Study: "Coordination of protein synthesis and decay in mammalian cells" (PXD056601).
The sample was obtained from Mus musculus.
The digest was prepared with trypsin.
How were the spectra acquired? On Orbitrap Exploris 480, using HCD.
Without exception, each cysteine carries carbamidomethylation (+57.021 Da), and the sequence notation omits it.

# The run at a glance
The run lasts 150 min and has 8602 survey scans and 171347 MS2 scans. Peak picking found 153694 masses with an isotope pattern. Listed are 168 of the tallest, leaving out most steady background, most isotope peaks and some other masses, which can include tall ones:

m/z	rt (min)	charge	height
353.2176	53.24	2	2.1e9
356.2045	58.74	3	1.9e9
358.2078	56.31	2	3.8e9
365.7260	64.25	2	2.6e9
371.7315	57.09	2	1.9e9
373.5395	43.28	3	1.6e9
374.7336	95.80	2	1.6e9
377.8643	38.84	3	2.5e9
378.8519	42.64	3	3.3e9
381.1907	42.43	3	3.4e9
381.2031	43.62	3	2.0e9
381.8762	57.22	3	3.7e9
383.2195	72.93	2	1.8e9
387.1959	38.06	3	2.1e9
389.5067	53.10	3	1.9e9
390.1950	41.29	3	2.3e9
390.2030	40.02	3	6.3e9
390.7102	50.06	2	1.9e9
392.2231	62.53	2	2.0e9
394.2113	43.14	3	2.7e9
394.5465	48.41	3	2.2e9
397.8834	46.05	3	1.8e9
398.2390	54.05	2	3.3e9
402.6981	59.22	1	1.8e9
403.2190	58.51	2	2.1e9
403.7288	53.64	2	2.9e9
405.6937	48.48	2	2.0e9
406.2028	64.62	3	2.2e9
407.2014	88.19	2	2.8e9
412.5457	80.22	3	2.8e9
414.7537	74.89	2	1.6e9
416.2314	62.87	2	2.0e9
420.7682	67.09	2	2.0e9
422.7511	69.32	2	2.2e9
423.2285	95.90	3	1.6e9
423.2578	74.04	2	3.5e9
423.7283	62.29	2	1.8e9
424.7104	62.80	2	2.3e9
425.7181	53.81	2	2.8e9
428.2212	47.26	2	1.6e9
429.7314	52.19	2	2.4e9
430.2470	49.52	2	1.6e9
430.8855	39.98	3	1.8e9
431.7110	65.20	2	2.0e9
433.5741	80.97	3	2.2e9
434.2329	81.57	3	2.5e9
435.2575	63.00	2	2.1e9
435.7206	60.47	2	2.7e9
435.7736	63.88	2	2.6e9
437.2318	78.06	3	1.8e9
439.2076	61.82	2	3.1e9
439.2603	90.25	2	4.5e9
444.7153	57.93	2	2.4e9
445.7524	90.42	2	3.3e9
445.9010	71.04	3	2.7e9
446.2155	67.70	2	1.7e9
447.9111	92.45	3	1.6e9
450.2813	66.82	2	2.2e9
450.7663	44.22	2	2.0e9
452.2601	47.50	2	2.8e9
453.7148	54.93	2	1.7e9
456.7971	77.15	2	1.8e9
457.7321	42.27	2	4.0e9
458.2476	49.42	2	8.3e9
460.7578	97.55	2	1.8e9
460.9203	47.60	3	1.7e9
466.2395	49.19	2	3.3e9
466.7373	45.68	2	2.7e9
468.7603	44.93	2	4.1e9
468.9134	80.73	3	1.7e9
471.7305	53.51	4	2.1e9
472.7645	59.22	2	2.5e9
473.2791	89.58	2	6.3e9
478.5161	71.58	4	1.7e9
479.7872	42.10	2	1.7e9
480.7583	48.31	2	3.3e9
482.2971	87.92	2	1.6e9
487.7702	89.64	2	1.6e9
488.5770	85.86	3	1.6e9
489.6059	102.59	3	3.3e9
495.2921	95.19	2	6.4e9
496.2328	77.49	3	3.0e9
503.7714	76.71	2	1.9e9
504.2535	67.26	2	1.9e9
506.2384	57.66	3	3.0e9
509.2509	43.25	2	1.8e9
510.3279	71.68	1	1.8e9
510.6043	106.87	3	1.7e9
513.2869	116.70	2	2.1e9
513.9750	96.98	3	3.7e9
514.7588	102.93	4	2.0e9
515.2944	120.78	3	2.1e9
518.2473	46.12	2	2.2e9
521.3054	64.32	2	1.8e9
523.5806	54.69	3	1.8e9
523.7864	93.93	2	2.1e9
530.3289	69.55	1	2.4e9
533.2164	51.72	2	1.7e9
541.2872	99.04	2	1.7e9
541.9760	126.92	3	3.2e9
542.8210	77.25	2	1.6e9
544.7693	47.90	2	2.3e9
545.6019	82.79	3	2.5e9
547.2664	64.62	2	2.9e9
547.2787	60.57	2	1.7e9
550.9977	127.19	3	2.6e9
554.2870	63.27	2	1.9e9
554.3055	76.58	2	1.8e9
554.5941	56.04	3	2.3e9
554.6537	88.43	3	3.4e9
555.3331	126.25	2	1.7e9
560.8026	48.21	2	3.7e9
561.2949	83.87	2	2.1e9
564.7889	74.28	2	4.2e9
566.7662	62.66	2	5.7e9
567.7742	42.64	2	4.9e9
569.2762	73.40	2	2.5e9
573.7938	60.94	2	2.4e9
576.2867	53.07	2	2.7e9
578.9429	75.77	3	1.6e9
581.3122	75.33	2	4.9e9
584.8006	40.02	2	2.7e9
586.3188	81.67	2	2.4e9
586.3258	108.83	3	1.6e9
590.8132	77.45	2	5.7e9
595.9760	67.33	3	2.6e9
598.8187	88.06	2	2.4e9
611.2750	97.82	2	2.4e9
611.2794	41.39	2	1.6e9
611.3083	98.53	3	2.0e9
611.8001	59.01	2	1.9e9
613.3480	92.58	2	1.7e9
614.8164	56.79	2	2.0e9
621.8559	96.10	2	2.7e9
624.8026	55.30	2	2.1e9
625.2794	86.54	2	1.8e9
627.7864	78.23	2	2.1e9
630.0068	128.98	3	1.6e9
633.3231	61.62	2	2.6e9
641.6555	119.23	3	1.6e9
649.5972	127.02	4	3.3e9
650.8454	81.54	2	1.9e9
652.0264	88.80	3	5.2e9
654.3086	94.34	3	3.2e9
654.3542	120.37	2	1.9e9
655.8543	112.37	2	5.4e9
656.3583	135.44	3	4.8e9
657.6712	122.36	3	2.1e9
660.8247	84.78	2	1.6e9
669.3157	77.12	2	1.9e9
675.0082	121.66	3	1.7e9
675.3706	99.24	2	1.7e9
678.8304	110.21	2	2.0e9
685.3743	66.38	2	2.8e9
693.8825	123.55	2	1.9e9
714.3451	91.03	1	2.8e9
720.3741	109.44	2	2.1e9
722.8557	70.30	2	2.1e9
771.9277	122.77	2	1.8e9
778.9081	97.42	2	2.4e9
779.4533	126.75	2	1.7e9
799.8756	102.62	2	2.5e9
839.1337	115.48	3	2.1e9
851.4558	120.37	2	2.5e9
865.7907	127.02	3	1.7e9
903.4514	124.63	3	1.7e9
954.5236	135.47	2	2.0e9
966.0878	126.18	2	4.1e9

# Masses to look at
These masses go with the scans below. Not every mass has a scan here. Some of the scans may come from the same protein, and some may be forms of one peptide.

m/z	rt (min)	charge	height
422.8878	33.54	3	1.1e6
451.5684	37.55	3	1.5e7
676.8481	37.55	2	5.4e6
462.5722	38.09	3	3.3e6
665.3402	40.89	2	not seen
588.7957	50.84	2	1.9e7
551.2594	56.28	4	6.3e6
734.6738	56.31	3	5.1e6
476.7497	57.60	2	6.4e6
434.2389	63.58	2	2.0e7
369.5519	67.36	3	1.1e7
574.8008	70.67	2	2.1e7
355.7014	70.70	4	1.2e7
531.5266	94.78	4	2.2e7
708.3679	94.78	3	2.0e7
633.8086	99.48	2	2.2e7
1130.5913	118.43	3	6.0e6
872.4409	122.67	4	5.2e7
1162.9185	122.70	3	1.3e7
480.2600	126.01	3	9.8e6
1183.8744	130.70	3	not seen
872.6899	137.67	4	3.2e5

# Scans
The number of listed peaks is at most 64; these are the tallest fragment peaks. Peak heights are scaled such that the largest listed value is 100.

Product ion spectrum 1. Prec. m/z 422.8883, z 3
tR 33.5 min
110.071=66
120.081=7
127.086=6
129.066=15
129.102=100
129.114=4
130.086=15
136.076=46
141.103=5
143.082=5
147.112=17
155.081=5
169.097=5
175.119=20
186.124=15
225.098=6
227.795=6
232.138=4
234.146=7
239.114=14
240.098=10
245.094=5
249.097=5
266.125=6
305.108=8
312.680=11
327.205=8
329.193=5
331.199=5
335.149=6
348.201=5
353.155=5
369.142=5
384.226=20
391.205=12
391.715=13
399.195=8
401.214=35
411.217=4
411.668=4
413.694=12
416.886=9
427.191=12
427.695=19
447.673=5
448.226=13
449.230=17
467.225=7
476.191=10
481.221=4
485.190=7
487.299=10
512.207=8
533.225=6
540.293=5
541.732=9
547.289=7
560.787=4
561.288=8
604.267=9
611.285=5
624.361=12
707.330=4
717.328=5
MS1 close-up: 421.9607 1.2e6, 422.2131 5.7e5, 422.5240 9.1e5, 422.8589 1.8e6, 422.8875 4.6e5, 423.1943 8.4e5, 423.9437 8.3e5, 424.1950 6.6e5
Identified fragments: y1+ = 147.112, y2+ = 234.146, y3+ = 331.199, y4+ = 487.299, y5+ = 624.361, y5++ = 312.680, y6++ = 348.201, y7++ = 391.715, y8++ = 449.230, b10++ = 560.787, y1-H2O+ = 129.102, y1-NH3+ = 130.086, y10-NH3++ = 561.288, b2-H2O+ = 239.114, b2-NH3+ = 240.098, b4-H2O+ = 467.225, p-H2O+++ = 416.886, imm. H = 110.071, imm. R = 129.114
Peptide: QQLDSAHRPSK
How sure: firm, 99%
Source protein: Reticulophagy regulator 1 (Retreg1, Q8VE91)

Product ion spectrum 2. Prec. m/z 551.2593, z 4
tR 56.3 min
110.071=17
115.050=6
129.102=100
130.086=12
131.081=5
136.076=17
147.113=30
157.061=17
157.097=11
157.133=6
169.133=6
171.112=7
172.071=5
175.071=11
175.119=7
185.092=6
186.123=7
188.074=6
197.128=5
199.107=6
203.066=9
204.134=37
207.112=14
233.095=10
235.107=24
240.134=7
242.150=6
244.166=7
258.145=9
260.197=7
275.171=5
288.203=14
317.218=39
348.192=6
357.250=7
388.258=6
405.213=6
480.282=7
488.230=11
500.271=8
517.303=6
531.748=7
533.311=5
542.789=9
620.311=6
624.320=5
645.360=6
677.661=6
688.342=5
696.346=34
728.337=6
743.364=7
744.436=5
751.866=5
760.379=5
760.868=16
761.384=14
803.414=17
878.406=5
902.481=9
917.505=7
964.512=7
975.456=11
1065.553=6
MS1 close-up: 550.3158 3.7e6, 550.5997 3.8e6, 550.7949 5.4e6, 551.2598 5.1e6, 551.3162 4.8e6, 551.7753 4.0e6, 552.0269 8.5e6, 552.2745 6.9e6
Identified fragments: y1+ = 147.113, y2+ = 244.166, y8+ = 878.406, y9+ = 975.456, y9++ = 488.230, y10++ = 531.748, b2+ = 203.066, y1-H2O+ = 129.102, y1-NH3+ = 130.086, y3-H2O++ = 157.097, a2+ = 175.071, imm. H = 110.071, imm. Y = 136.076
Peptide: SDPYHATTGPLSPSKDCGSPK
How sure: good, 90%
Source protein: Gap junction alpha-1 protein (Gja1, P23242)

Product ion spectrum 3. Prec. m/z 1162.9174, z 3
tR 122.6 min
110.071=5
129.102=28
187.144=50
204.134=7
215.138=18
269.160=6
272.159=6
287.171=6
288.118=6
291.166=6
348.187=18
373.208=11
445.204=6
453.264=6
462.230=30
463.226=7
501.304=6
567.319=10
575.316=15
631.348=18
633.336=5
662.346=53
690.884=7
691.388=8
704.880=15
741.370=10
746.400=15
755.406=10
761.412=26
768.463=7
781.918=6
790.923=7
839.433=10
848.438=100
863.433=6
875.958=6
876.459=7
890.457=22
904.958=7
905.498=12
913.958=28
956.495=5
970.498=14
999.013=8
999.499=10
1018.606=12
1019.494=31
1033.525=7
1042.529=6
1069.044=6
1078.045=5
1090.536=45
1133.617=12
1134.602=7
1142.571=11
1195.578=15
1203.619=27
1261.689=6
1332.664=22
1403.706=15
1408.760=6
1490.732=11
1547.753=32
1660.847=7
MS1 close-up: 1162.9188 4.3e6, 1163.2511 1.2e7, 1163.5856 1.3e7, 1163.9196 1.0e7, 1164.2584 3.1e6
Identified fragments: y2+ = 204.134, y3+ = 291.166, y4+ = 348.187, y5+ = 462.230, y6+ = 575.316, y7+ = 662.346, y8+ = 761.412, y9+ = 890.457, y10+ = 1019.494, y11+ = 1090.536, y12+ = 1203.619, y13+ = 1332.664, y14+ = 1403.706, y15+ = 1490.732, y16+ = 1547.753, y17+ = 1660.847, b2+ = 215.138, b3+ = 272.159, b4+ = 373.208, b5+ = 501.304, b8+ = 768.463, b9++ = 453.264, b10+ = 1018.606, b11++ = 567.319, b12+ = 1261.689, b12++ = 631.348, b13+ = 1408.760, b13++ = 704.880, b14++ = 755.406, b15++ = 790.923, b16++ = 848.438, b17++ = 913.958, b18++ = 970.498, b19++ = 999.013, b20++ = 1042.529, b21++ = 1078.045, b22++ = 1142.571, y1-H2O+ = 129.102, y5-NH3+ = 445.204, b14-H2O++ = 746.400, b15-H2O++ = 781.918, b16-H2O++ = 839.433, b17-H2O++ = 904.958, b20-H2O++ = 1033.525, b21-H2O++ = 1069.044, a2+ = 187.144, int GTK-H2O = 269.160, int GTK = 287.171, int TAD = 288.118, int PVAHID = 633.336, imm. H = 110.071
Peptide: TIGTKPVAHIDQFTADMLGSAELAEEVSLNGSGK
How sure: firm, 99%
Source protein: T-complex protein 1 subunit delta (Cct4, P80315)

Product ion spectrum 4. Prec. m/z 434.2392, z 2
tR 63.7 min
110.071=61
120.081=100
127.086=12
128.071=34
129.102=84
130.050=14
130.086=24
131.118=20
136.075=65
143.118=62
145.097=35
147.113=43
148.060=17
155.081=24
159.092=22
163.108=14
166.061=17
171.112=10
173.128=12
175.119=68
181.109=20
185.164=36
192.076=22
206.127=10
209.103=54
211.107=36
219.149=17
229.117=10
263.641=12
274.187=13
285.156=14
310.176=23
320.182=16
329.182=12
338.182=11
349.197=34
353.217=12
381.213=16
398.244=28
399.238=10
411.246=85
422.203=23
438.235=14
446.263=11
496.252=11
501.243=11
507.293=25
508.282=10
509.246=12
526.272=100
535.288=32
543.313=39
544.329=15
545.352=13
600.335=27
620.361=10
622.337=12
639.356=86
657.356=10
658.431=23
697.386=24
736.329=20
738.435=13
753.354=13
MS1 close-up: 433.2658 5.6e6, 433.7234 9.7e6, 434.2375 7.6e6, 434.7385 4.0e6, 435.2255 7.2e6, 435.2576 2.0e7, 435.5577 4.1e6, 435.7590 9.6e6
Identified fragments: y1+ = 175.119, y2+ = 274.187, y3+ = 411.246, y4+ = 526.272, y4++ = 263.641, y5+ = 639.356, y5++ = 320.182, b1+ = 130.050, b2+ = 229.117, y4-NH3+ = 509.246, b2-H2O+ = 211.107, imm. H = 110.071
Peptide: [Acetyl]-SVIDHVR
How sure: firm, 99%
Source protein: Anaphase-promoting complex subunit 7 (Anapc7, Q9WVM3)

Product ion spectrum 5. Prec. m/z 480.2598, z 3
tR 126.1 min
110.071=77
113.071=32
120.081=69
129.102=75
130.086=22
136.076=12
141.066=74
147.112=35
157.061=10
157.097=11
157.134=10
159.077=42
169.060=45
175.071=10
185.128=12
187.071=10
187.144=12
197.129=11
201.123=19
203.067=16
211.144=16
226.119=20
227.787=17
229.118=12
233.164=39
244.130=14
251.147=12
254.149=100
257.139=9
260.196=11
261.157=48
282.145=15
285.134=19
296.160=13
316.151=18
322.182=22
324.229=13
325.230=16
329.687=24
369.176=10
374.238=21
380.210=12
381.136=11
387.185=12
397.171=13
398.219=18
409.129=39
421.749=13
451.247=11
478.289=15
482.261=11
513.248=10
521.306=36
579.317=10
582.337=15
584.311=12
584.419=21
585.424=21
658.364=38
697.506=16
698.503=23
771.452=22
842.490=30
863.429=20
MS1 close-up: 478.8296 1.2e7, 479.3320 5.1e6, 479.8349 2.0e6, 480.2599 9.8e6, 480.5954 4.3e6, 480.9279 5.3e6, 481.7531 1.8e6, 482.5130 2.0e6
Identified fragments: y1+ = 147.112, y2+ = 261.157, y3+ = 374.238, y4+ = 521.306, y5+ = 658.364, y5++ = 329.687, y6+ = 771.452, y7+ = 842.490, y7++ = 421.749, y8++ = 478.289, y10++ = 579.317, b2+ = 169.060, b3+ = 282.145, b4+ = 369.176, y1-H2O+ = 129.102, y1-NH3+ = 130.086, y2-NH3+ = 244.130, a2+ = 141.066, a3+ = 254.149, int AL-CO = 157.134, int SD-CO = 175.071, int AL = 185.128, int LS = 201.123, int SD = 203.067, int DL = 229.118, int HF-CO = 257.139, int HF = 285.134, int LSD = 316.151, int ALSD = 387.185, int LHF = 398.219, imm. H = 110.071, imm. F = 120.081
Peptide: D[Dehydrated]ALSDLALHFLNK
How sure: good, 85%
Could also be: none of these (speculative, 15%)
Source protein: T-complex protein 1 subunit delta (Cct4, P80315)

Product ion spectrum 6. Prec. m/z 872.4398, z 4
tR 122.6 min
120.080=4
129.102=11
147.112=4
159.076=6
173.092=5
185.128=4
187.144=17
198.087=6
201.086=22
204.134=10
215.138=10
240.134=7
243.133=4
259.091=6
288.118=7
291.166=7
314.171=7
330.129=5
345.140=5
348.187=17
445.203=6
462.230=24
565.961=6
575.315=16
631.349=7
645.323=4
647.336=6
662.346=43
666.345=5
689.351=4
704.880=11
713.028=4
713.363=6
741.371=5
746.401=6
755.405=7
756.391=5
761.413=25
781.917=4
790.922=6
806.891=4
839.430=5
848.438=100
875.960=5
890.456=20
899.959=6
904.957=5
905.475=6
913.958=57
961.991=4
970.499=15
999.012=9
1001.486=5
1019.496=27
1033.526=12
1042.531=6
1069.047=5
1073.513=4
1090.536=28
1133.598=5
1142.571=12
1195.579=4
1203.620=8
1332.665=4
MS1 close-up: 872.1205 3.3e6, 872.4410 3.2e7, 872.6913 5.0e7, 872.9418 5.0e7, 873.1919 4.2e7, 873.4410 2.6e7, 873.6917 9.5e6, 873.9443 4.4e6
The same neutral mass as scan 3, at another charge and at about the same time. The peaks in common include that scan's y6+, y7+, y8+, y9+, y10+, y11+, y12+ and y13+.
Identified fragments: y1+ = 147.112, y2+ = 204.134, y3+ = 291.166, y4+ = 348.187, y5+ = 462.230, y6+ = 575.315, y7+ = 662.346, y8+ = 761.413, y9+ = 890.456, y10+ = 1019.496, y11+ = 1090.536, y12+ = 1203.620, y13+ = 1332.665, b2+ = 215.138, b12++ = 631.349, b13++ = 704.880, b14++ = 755.405, b15++ = 790.922, b16++ = 848.438, b16+++ = 565.961, b17++ = 913.958, b18++ = 970.499, b18+++ = 647.336, b19++ = 999.012, b19+++ = 666.345, b20++ = 1042.531, b22++ = 1142.571, y1-H2O+ = 129.102, y5-NH3+ = 445.203, y7-NH3+ = 645.323, y10-H2O+ = 1001.486, y11-NH3+ = 1073.513, b14-H2O++ = 746.401, b15-H2O++ = 781.917, b16-H2O++ = 839.430, b17-H2O++ = 904.957, b18-NH3++ = 961.991, b20-H2O++ = 1033.526, b21-H2O++ = 1069.047, a2+ = 187.144, int GT = 159.076, int TA = 173.092, int LA = 185.128, int AE = 201.086, int EL = 243.133, int EE = 259.091, int TAD = 288.118, int AEL = 314.171, int AEE = 330.129, int GSAE = 345.140, imm. F = 120.080
Peptide: TIGTKPVAHIDQFTADMLGSAELAEEVSLNGSGK
How sure: firm, 99%
Source protein: T-complex protein 1 subunit delta (Cct4, P80315)

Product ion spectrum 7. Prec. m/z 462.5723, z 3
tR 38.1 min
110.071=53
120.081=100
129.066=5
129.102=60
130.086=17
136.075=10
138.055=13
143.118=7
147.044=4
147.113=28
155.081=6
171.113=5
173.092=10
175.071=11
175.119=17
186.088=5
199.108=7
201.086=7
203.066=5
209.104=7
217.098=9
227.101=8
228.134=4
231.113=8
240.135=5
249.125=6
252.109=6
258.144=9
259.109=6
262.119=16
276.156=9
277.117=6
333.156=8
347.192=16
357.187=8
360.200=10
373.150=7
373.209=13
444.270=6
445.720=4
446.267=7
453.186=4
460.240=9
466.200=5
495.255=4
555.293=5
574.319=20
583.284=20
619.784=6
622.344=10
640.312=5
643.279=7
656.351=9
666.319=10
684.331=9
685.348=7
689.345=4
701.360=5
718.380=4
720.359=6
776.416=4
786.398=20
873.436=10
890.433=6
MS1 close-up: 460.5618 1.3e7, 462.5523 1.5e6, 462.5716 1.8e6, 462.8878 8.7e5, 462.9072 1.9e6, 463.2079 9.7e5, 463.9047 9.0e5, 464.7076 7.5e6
Identified fragments: y1+ = 147.113, y2+ = 276.156, y3+ = 347.192, y4+ = 446.267, y6+ = 574.319, b2+ = 201.086, b3+ = 357.187, b5+ = 583.284, b6+ = 684.331, y1-H2O+ = 129.102, y1-NH3+ = 130.086, y2-H2O+ = 258.144, y7-NH3+ = 685.348, y8-NH3+ = 786.398, b6-H2O+ = 666.319, a2+ = 173.092, a5+ = 555.293, int GAV = 228.134
Peptide: AERPETQGAVAEK
How sure: firm, 99%
Source protein: Ras and Rab interactor 1 (Rin1, Q921Q7)

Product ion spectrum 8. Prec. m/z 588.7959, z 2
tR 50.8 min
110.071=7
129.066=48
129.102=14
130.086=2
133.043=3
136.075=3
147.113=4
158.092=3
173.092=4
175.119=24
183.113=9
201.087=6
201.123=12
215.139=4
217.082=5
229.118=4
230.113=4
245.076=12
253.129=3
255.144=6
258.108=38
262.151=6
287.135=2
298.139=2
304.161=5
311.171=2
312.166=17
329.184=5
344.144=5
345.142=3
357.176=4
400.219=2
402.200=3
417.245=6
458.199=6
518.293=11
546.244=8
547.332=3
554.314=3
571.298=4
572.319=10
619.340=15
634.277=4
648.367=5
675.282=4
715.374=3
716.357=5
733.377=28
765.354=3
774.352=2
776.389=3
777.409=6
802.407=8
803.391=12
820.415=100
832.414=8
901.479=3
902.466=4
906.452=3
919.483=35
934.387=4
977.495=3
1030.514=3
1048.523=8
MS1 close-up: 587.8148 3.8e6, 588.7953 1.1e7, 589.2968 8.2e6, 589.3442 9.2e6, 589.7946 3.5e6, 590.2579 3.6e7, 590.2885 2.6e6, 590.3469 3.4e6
Identified fragments: y1+ = 175.119, y2+ = 304.161, y3+ = 417.245, y4+ = 518.293, y5+ = 619.340, y6+ = 733.377, y7+ = 820.415, y8+ = 919.483, y9+ = 1048.523, b2+ = 129.066, b3+ = 258.108, b4+ = 357.176, y1-NH3+ = 158.092, y2-NH3+ = 287.135, y3-NH3+ = 400.219, y6-H2O+ = 715.374, y6-NH3+ = 716.357, y7-H2O+ = 802.407, y7-NH3+ = 803.391, y7-NH3++ = 402.200, y8-H2O+ = 901.479, y9-H2O+ = 1030.514, a3+ = 230.113, a4+ = 329.184, int EV-CO = 201.123, int TL = 215.139, int EV = 229.118
Peptide: GAEVSNTTLER
How sure: firm, 99%
Source protein: Zinc phosphodiesterase ELAC protein 2 (Elac2, Q80Y81)
Probable co-eluting peptide: EAAEETSALTR (2+), giving b2+ = 201.087, y6+ = 648.367, y7+ = 777.409, y8+ = 906.452, y9+ = 977.495

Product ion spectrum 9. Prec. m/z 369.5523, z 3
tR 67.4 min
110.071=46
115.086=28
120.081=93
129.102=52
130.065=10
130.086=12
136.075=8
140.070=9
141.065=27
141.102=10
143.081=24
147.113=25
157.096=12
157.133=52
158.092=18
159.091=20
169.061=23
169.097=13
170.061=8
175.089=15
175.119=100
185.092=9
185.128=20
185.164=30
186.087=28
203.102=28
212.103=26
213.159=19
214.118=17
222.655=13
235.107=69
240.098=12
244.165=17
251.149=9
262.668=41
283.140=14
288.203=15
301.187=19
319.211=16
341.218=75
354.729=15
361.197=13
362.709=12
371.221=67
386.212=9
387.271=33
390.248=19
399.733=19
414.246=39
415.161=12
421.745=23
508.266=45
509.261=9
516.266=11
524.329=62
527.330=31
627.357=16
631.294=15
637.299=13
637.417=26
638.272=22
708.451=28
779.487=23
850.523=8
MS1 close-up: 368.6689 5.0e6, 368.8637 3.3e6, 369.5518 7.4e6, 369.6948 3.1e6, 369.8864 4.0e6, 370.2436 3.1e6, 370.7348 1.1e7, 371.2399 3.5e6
Identified fragments: y1+ = 175.119, y2+ = 288.203, y3+ = 387.271, y4+ = 524.329, y4++ = 262.668, y5+ = 637.417, y5++ = 319.211, y6+ = 708.451, y6++ = 354.729, y7+ = 779.487, y7++ = 390.248, y8+ = 850.523, b2+ = 186.087, b2-NH3+ = 169.061, b3-NH3+ = 240.098, a2+ = 158.092, int AAA = 214.118, imm. H = 110.071
Peptide: ANAAAALHVLR
How sure: firm, 99%
Source protein: Ras and Rab interactor 1 (Rin1, Q921Q7)

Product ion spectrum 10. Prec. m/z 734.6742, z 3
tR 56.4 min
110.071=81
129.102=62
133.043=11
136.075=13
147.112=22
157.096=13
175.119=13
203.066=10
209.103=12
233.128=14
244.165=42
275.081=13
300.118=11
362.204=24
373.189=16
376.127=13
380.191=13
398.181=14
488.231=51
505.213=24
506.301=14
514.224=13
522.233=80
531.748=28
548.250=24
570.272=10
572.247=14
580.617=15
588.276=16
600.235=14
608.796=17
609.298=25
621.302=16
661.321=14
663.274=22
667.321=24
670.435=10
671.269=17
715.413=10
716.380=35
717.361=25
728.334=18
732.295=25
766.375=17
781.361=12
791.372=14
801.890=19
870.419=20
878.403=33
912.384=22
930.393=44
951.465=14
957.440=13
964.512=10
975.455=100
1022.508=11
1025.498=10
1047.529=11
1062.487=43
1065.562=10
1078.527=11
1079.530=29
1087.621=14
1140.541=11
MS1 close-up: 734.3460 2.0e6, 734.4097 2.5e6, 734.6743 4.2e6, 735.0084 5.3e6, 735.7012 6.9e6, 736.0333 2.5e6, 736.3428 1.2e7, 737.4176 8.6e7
The same neutral mass as scan 2, in a different charge state and at about the same time. The peaks in common include scan 2's b2+, y1+, y2+, y8+, y9+, y9++ and y10++.
Identified fragments: y1+ = 147.112, y2+ = 244.165, y5+ = 548.250, y6+ = 663.274, y7+ = 791.372, y8+ = 878.403, y9+ = 975.455, y9++ = 488.231, y10+ = 1062.487, y10++ = 531.748, y15++ = 766.375, y16++ = 801.890, y17++ = 870.419, y19+++ = 667.321, b2+ = 203.066, b3+ = 300.118, b5+ = 600.235, b9+ = 930.393, b10++ = 514.224, b11+ = 1140.541, y1-H2O+ = 129.102, y3-H2O++ = 157.096, y9-H2O+ = 957.440, b9-H2O+ = 912.384, a5+ = 572.247, int HA = 209.103, int PYH = 398.181, imm. H = 110.071, imm. C(cam) = 133.043, imm. Y = 136.075
Peptide: SDPYHATTGPLSPSKDCGSPK
How sure: firm, 99%
Source protein: Gap junction alpha-1 protein (Gja1, P23242)

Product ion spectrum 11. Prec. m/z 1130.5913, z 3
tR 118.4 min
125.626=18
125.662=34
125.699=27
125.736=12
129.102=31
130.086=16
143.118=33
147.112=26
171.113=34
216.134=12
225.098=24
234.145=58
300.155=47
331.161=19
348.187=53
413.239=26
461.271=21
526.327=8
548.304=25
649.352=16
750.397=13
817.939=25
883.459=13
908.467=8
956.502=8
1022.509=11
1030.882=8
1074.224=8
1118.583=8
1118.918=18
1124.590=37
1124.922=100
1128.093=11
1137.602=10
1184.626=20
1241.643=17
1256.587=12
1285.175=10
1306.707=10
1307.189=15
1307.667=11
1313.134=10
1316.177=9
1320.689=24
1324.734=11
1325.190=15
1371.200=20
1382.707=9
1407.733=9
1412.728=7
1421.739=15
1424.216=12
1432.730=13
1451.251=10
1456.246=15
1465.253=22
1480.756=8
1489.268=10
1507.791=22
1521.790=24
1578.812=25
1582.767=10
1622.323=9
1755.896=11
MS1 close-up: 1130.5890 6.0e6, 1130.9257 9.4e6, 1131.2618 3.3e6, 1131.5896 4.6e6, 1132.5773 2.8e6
Identified fragments: y1+ = 147.112, y2+ = 234.145, y3+ = 348.187, y4+ = 461.271, y5+ = 548.304, y6+ = 649.352, y7+ = 750.397, y9+ = 908.467, y10+ = 1022.509, y15++ = 817.939, y21++ = 1137.602, y26++ = 1432.730, y27++ = 1489.268, b2+ = 171.113, b3+ = 300.155, b4+ = 413.239, b5+ = 526.327, b16+ = 1755.896, b17++ = 956.502, b20++ = 1128.093, b21++ = 1184.626, b22++ = 1241.643, b23++ = 1285.175, b24++ = 1320.689, b25++ = 1371.200, b26++ = 1421.739, b27++ = 1465.253, b28++ = 1521.790, b29++ = 1578.812, b30++ = 1622.323, y1-H2O+ = 129.102, y1-NH3+ = 130.086, y2-H2O+ = 216.134, y3-NH3+ = 331.161, y24-NH3++ = 1316.177, y26-NH3++ = 1424.216, y27-NH3++ = 1480.756, b26-H2O++ = 1412.728, b27-H2O++ = 1456.246, a2+ = 143.118, p-H2O+++ = 1124.590, p-NH3+++ = 1124.922
Peptide: GLEILTDMSRPVQLSDRETLLNSATTSLNSK
How sure: firm, 99%
Source protein: T-complex protein 1 subunit delta (Cct4, P80315)

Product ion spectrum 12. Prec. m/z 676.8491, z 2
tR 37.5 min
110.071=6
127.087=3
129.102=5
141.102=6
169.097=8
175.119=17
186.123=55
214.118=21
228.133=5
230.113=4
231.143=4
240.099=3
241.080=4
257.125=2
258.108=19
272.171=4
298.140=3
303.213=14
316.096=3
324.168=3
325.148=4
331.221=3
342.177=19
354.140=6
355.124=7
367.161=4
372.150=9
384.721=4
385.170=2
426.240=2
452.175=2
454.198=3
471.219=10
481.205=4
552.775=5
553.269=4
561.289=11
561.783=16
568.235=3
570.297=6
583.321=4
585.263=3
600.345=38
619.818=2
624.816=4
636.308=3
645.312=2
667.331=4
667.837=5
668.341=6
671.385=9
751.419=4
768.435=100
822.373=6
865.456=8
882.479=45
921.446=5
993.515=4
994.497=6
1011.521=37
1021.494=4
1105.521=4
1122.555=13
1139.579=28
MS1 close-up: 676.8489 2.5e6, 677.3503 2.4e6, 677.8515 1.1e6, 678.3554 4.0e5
Identified fragments: y1+ = 175.119, y2+ = 303.213, y5+ = 600.345, y6+ = 671.385, y7+ = 768.435, y7++ = 384.721, y8+ = 882.479, y9+ = 1011.521, y10+ = 1139.579, y10++ = 570.297, b2+ = 214.118, b3+ = 342.177, b4+ = 471.219, b5+ = 585.263, b9+ = 921.446, y5-NH3+ = 583.321, y8-NH3+ = 865.456, y9-H2O+ = 993.515, y9-NH3+ = 994.497, y10-NH3+ = 1122.555, y10-H2O++ = 561.289, y10-NH3++ = 561.783, b3-H2O+ = 324.168, b3-NH3+ = 325.148, b4-NH3+ = 454.198, b5-NH3+ = 568.235, a2+ = 186.123, p-H2O++ = 667.837, p-NH3++ = 668.341, int PA-CO = 141.102, int PA = 169.097, int VQ = 228.133, int QE-CO = 230.113, int QE-H2O = 240.099, int QE = 258.108, int PAE = 298.140, int QEN-H2O = 354.140, int QEN = 372.150
Peptide: NVQENPAPAEKR
How sure: firm, 99%
Source protein: Zinc phosphodiesterase ELAC protein 2 (Elac2, Q80Y81)

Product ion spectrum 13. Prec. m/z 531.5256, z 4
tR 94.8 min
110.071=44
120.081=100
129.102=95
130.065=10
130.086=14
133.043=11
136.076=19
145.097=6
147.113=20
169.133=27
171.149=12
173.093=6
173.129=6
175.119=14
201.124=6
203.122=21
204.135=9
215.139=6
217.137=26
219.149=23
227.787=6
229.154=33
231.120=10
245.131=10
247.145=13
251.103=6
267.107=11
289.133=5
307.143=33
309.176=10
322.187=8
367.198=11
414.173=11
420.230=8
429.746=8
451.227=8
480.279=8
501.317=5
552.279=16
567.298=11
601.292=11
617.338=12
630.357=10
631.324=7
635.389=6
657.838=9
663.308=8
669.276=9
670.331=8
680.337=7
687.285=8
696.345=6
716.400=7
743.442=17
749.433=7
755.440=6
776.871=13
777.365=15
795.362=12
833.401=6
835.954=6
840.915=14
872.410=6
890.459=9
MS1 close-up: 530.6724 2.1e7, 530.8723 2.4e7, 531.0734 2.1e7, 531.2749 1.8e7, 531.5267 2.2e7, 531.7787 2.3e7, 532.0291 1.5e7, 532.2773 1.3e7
Identified fragments: y1+ = 147.113, y2+ = 307.143, y3+ = 420.230, y4+ = 567.298, y5+ = 696.345, y12++ = 776.871, y13++ = 840.915, y14++ = 890.459, b2+ = 245.131, b11++ = 657.838, y1-H2O+ = 129.102, y1-NH3+ = 130.086, y2-H2O+ = 289.133, a2+ = 217.137, imm. F = 120.081, imm. C(cam) = 133.043
Peptide: IMVVKDVEREDIEFICK
How sure: firm, 99%
Source protein: T-complex protein 1 subunit delta (Cct4, P80315)
Probable co-eluting peptide: EHFWSIDQTEFR (3+), giving y1+ = 175.119, b2+ = 267.107, y2+ = 322.187, y3+ = 451.227, y4+ = 552.279, y5+ = 680.337, b5+ = 687.285, y6+ = 795.362

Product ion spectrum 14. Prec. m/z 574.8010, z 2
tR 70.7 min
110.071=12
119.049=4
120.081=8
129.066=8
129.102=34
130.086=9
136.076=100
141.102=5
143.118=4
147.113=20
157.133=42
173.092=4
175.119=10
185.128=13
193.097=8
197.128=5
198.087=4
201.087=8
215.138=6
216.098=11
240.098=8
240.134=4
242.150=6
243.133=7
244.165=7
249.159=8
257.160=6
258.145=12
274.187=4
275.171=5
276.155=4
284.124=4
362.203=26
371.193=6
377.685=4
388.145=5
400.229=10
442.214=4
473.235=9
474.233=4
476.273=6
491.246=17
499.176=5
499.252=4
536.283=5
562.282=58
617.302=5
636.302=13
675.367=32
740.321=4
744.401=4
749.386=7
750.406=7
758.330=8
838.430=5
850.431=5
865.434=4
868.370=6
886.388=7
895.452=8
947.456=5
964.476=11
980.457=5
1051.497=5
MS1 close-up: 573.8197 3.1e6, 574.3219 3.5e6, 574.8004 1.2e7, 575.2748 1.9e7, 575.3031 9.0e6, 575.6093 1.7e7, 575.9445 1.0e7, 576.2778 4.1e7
Identified fragments: y1+ = 147.113, y2+ = 276.155, y4+ = 476.273, y5+ = 636.302, y6+ = 749.386, y7+ = 850.431, y8+ = 964.476, b2+ = 185.128, y1-H2O+ = 129.102, y1-NH3+ = 130.086, y2-H2O+ = 258.145, y8-NH3+ = 947.456, y8-NH3++ = 474.233, a2+ = 157.133
Peptide: AINTICSLEK
How sure: firm, 99%
Source protein: Anaphase-promoting complex subunit 7 (Anapc7, Q9WVM3)
Probable co-eluting peptide: AGLEQGSDAGYLAESQK (3+), giving b2+ = 129.066, b3+ = 242.150, y2+ = 275.171, y3+ = 362.203, b4+ = 371.193, y4+ = 491.246, b5+ = 499.252, y5+ = 562.282, y6+ = 675.367, b8+ = 758.330, y7+ = 838.430, b10+ = 886.388, y8+ = 895.452

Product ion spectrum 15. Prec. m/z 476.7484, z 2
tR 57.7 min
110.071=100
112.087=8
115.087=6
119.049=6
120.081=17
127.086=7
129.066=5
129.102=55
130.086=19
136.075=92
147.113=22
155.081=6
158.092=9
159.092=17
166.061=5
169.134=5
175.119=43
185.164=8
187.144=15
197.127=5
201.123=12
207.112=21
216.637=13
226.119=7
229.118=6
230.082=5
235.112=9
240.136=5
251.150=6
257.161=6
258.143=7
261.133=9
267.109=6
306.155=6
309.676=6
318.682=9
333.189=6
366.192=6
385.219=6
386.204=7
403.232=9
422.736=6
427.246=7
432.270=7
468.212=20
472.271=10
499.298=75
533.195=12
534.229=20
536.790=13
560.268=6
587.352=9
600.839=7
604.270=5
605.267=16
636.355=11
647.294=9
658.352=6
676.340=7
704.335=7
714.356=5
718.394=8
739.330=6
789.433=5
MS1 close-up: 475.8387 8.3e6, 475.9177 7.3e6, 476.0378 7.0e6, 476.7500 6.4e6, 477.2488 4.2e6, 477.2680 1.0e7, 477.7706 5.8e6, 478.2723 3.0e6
Identified fragments: y1+ = 147.113, y3+ = 403.232, y5+ = 587.352, y6+ = 718.394, y7+ = 789.433, b2+ = 235.112, y1-H2O+ = 129.102, y1-NH3+ = 130.086, y2-H2O+ = 257.161, y2-NH3+ = 258.143, y3-H2O+ = 385.219, y3-NH3+ = 386.204, a2+ = 207.112, imm. Y = 136.075
Peptide: YAMALQQK
How sure: firm, 99%
Source protein: Anaphase-promoting complex subunit 7 (Anapc7, Q9WVM3)

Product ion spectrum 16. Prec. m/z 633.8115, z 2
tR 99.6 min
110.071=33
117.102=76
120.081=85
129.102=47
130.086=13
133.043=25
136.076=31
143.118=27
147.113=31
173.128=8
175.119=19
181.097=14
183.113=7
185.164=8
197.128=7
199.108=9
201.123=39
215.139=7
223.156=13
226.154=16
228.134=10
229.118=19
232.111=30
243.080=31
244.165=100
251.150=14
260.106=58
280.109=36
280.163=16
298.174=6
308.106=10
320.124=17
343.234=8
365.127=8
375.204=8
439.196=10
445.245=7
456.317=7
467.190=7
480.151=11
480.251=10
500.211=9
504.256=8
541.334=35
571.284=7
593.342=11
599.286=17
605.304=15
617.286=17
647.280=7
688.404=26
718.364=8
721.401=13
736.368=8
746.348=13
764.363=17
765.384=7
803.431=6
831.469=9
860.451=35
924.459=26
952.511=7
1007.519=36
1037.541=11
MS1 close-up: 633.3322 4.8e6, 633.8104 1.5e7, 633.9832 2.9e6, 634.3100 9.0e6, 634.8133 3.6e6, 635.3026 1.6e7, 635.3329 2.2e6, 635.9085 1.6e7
Identified fragments: y1+ = 147.113, y2+ = 244.165, y3+ = 343.234, y5+ = 541.334, y6+ = 688.404, y7+ = 803.431, y8+ = 860.451, y9+ = 1007.519, b2+ = 260.106, y1-H2O+ = 129.102, y1-NH3+ = 130.086, y2-H2O+ = 226.154, a2+ = 232.111, int PTV-H2O = 280.163, int PTV = 298.174, int FGD = 320.124, int CFG = 365.127, int FPTV = 445.245, int FGDF = 467.190, int CFGD = 480.151, imm. F = 120.081, imm. C(cam) = 133.043
Peptide: VCFGDFPTVPK
How sure: firm, 99%
Source protein: Zinc phosphodiesterase ELAC protein 2 (Elac2, Q80Y81)

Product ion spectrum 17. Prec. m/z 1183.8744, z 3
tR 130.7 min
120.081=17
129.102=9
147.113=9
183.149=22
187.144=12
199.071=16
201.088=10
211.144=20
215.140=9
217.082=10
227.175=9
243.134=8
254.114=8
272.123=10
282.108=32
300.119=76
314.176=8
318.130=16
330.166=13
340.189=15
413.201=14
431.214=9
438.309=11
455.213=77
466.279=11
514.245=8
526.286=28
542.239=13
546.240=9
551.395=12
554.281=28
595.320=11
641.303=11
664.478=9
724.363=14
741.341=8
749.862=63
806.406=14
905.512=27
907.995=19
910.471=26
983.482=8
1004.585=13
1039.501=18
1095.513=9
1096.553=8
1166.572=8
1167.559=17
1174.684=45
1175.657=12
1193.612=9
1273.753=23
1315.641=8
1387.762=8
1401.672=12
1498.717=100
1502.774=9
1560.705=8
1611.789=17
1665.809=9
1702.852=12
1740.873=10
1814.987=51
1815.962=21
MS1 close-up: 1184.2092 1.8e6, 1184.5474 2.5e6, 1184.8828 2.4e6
Identified fragments: y1+ = 147.113, y3+ = 466.279, y4+ = 595.320, y5+ = 724.363, y7+ = 910.471, y8+ = 1039.501, y9+ = 1167.559, y11+ = 1401.672, y12+ = 1498.717, y12++ = 749.862, y13+ = 1611.789, y13++ = 806.406, b2+ = 217.082, b3+ = 318.130, b4+ = 431.214, b5+ = 546.240, y1-H2O+ = 129.102, b2-H2O+ = 199.071, b3-H2O+ = 300.119, b4-H2O+ = 413.201, int LP-CO = 183.149, int TL-CO = 187.144, int AE = 201.088, int LP = 211.144, int TL = 215.140, int LE = 243.134, int AEA-H2O = 254.114, int AEA = 272.123, int TLD = 330.166, int ELP = 340.189, imm. F = 120.081
Peptide: DTTLDCNTDEFIAEALELPSFQESVEEYRK
How sure: firm, 99%
Source protein: Zinc phosphodiesterase ELAC protein 2 (Elac2, Q80Y81)

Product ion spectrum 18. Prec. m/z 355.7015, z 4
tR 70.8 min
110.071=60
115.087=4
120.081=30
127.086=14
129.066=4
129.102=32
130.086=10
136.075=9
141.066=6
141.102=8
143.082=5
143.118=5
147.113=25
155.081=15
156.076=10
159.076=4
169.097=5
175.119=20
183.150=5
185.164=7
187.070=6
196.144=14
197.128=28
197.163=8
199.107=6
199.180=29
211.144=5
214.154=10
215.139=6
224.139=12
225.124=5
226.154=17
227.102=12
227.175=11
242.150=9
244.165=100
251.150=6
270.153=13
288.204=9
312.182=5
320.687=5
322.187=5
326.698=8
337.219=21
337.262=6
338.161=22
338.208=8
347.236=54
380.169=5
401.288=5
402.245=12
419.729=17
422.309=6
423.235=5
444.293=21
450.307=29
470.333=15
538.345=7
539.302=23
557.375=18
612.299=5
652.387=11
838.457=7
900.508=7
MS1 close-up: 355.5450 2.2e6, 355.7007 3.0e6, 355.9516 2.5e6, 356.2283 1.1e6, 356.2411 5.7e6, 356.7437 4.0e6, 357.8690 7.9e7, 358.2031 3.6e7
Identified fragments: y1+ = 175.119, y2+ = 288.204, y3+ = 401.288, y4+ = 538.345, y7+ = 900.508, b2+ = 211.144, a2+ = 183.150, imm. H = 110.071, imm. F = 120.081
Peptide: LPATHSFQHLLR
How sure: firm, 99%
Source protein: Ras and Rab interactor 1 (Rin1, Q921Q7)
Probable co-eluting peptide: LLGELHNLR (3+), giving b2+ = 227.175, y3+ = 402.245, y4+ = 539.302, y5+ = 652.387, y7+ = 838.457

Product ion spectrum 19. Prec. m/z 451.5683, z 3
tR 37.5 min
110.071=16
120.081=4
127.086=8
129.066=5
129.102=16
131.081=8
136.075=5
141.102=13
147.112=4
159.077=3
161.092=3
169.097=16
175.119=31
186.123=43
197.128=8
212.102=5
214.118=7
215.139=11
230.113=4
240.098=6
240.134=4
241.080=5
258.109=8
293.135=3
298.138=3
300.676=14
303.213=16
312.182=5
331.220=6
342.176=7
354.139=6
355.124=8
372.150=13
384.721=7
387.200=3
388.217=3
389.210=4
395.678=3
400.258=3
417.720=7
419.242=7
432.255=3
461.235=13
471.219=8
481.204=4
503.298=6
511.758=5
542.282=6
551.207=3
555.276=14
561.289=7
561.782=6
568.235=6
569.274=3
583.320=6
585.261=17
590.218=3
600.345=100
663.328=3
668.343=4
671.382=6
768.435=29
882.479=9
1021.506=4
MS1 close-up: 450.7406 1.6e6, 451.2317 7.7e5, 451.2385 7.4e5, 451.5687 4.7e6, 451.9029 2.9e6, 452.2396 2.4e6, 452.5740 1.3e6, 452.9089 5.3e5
The same neutral mass as scan 12, in a different charge state and at about the same time. Recurring here: that scan's b5+, y1+, y2+, y5+, y6+, y7+, y7++ and y8+.
Identified fragments: y1+ = 175.119, y2+ = 303.213, y3+ = 432.255, y5+ = 600.345, y5++ = 300.676, y6+ = 671.382, y7+ = 768.435, y7++ = 384.721, y8+ = 882.479, b2+ = 214.118, b3+ = 342.176, b4+ = 471.219, b5+ = 585.261, y5-NH3+ = 583.320, y10-H2O++ = 561.289, y10-NH3++ = 561.782, b5-NH3+ = 568.235, a2+ = 186.123, int PA-CO = 141.102, int PA = 169.097, int NP = 212.102, int QE-CO = 230.113, int QE-H2O = 240.098, int APA = 240.134, int QE = 258.109, int PAE = 298.138, int QEN-H2O = 354.139, int QEN = 372.150
Peptide: NVQENPAPAEKR
How sure: firm, 99%
Source protein: Zinc phosphodiesterase ELAC protein 2 (Elac2, Q80Y81)

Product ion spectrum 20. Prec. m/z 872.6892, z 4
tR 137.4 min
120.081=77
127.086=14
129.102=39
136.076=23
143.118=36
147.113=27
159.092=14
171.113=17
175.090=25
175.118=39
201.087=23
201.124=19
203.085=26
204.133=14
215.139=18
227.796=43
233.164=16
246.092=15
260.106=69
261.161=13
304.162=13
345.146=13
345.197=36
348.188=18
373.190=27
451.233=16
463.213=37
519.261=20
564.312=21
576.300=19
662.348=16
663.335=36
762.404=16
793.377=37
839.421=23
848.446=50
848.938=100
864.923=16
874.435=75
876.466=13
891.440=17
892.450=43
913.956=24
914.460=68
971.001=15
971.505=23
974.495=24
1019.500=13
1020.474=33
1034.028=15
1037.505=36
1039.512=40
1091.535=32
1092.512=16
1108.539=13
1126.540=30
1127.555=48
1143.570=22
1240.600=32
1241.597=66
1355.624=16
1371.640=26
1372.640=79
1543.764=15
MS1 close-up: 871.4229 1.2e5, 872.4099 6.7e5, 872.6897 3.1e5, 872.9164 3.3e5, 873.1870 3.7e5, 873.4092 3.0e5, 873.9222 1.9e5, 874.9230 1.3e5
Relative to scan 3, this peptide measures about 1.00 Da heavier. The peaks in common include scan 3's b2+, b16++, b17++, y2+ and y4+. Shifted by that mass: that scan's y6+ to 576.300, y7+ to 663.335, y8+ to 762.404, y9+ to 891.440, y10+ to 1020.474.
Identified fragments: y1+ = 147.113, y2+ = 204.133, y4+ = 348.188, y5+ = 463.213, y6+ = 576.300, y7+ = 663.335, y8+ = 762.404, y9+ = 891.440, y10+ = 1020.474, y11+ = 1091.535, b2+ = 215.139, b16++ = 848.446, b17++ = 913.956, y1-H2O+ = 129.102, y8-NH3++ = 373.190, b16-H2O++ = 839.421, b20-NH3++ = 1034.028, imm. F = 120.081
Peptide: TIGTKPVAHIDQFTADMLGSAELAEEVSLN[Deamidated]GSGK
How sure: good, 90%
Source protein: T-complex protein 1 subunit delta (Cct4, P80315)

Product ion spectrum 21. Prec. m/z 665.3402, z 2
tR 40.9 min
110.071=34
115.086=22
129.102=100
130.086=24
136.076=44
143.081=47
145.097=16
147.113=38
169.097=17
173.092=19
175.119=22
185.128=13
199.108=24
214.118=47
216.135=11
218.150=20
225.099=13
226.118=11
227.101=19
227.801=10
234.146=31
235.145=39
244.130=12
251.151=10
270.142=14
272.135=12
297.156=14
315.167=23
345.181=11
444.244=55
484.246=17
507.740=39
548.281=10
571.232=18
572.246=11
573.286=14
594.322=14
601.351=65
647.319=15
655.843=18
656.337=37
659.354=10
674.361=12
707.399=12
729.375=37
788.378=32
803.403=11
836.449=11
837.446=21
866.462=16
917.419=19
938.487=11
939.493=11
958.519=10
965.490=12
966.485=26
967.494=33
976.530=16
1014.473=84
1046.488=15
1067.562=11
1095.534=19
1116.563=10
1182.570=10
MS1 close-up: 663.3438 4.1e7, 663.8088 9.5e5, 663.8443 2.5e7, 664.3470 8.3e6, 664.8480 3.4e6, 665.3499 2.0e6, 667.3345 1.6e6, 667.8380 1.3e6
Identified fragments: y1+ = 175.119, y6+ = 674.361, y7+ = 803.403, y9+ = 1046.488, y10++ = 573.286, b2+ = 185.128, b6+ = 656.337
Peptide: IAVDQEGKDQAR
How sure: good, 90%
Source protein: Ras and Rab interactor 1 (Rin1, Q921Q7)

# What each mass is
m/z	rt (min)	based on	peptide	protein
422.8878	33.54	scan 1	QQLDSAHRPSK	Retreg1
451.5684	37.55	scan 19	NVQENPAPAEKR	Elac2
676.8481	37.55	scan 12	NVQENPAPAEKR	Elac2
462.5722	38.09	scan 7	AERPETQGAVAEK	Rin1
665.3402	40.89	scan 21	IAVDQEGKDQAR	Rin1
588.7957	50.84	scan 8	GAEVSNTTLER	Elac2
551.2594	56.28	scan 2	SDPYHATTGPLSPSKDCGSPK	Gja1
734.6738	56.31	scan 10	SDPYHATTGPLSPSKDCGSPK	Gja1
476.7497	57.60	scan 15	YAMALQQK	Anapc7
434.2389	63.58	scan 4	[Acetyl]-SVIDHVR	Anapc7
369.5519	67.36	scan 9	ANAAAALHVLR	Rin1
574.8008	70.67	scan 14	AINTICSLEK	Anapc7
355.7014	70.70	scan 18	LPATHSFQHLLR	Rin1
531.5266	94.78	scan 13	IMVVKDVEREDIEFICK	Cct4
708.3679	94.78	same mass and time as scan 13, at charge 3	IMVVKDVEREDIEFICK	Cct4
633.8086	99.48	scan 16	VCFGDFPTVPK	Elac2
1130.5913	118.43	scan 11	GLEILTDMSRPVQLSDRETLLNSATTSLNSK	Cct4
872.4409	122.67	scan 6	TIGTKPVAHIDQFTADMLGSAELAEEVSLNGSGK	Cct4
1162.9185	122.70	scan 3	TIGTKPVAHIDQFTADMLGSAELAEEVSLNGSGK	Cct4
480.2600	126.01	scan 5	D[Dehydrated]ALSDLALHFLNK	Cct4
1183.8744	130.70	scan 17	DTTLDCNTDEFIAEALELPSFQESVEEYRK	Elac2
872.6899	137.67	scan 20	TIGTKPVAHIDQFTADMLGSAELAEEVSLN[Deamidated]GSGK	Cct4

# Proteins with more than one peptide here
- Scans 3, 5, 6, 11, 13 and 20: 4 peptides of T-complex protein 1 subunit delta (Cct4, P80315). These scans cover residues 144-174, 307-319 and 322-372 of its 539 residues.
- Scans 4, 14 and 15: 3 peptides of Anaphase-promoting complex subunit 7 (Anapc7, Q9WVM3). These scans cover residues 2-8, 66-73 and 220-229 of its 565 residues.
- Scans 7, 9, 18 and 21: 4 peptides of Ras and Rab interactor 1 (Rin1, Q921Q7). These scans cover residues 73-83, 607-618, 693-705 and 733-744 of its 763 residues.
- Scans 8, 12, 16, 17 and 19: 4 peptides of Zinc phosphodiesterase ELAC protein 2 (Elac2, Q80Y81). These scans cover residues 432-473, 609-619 and 748-758 of its 831 residues.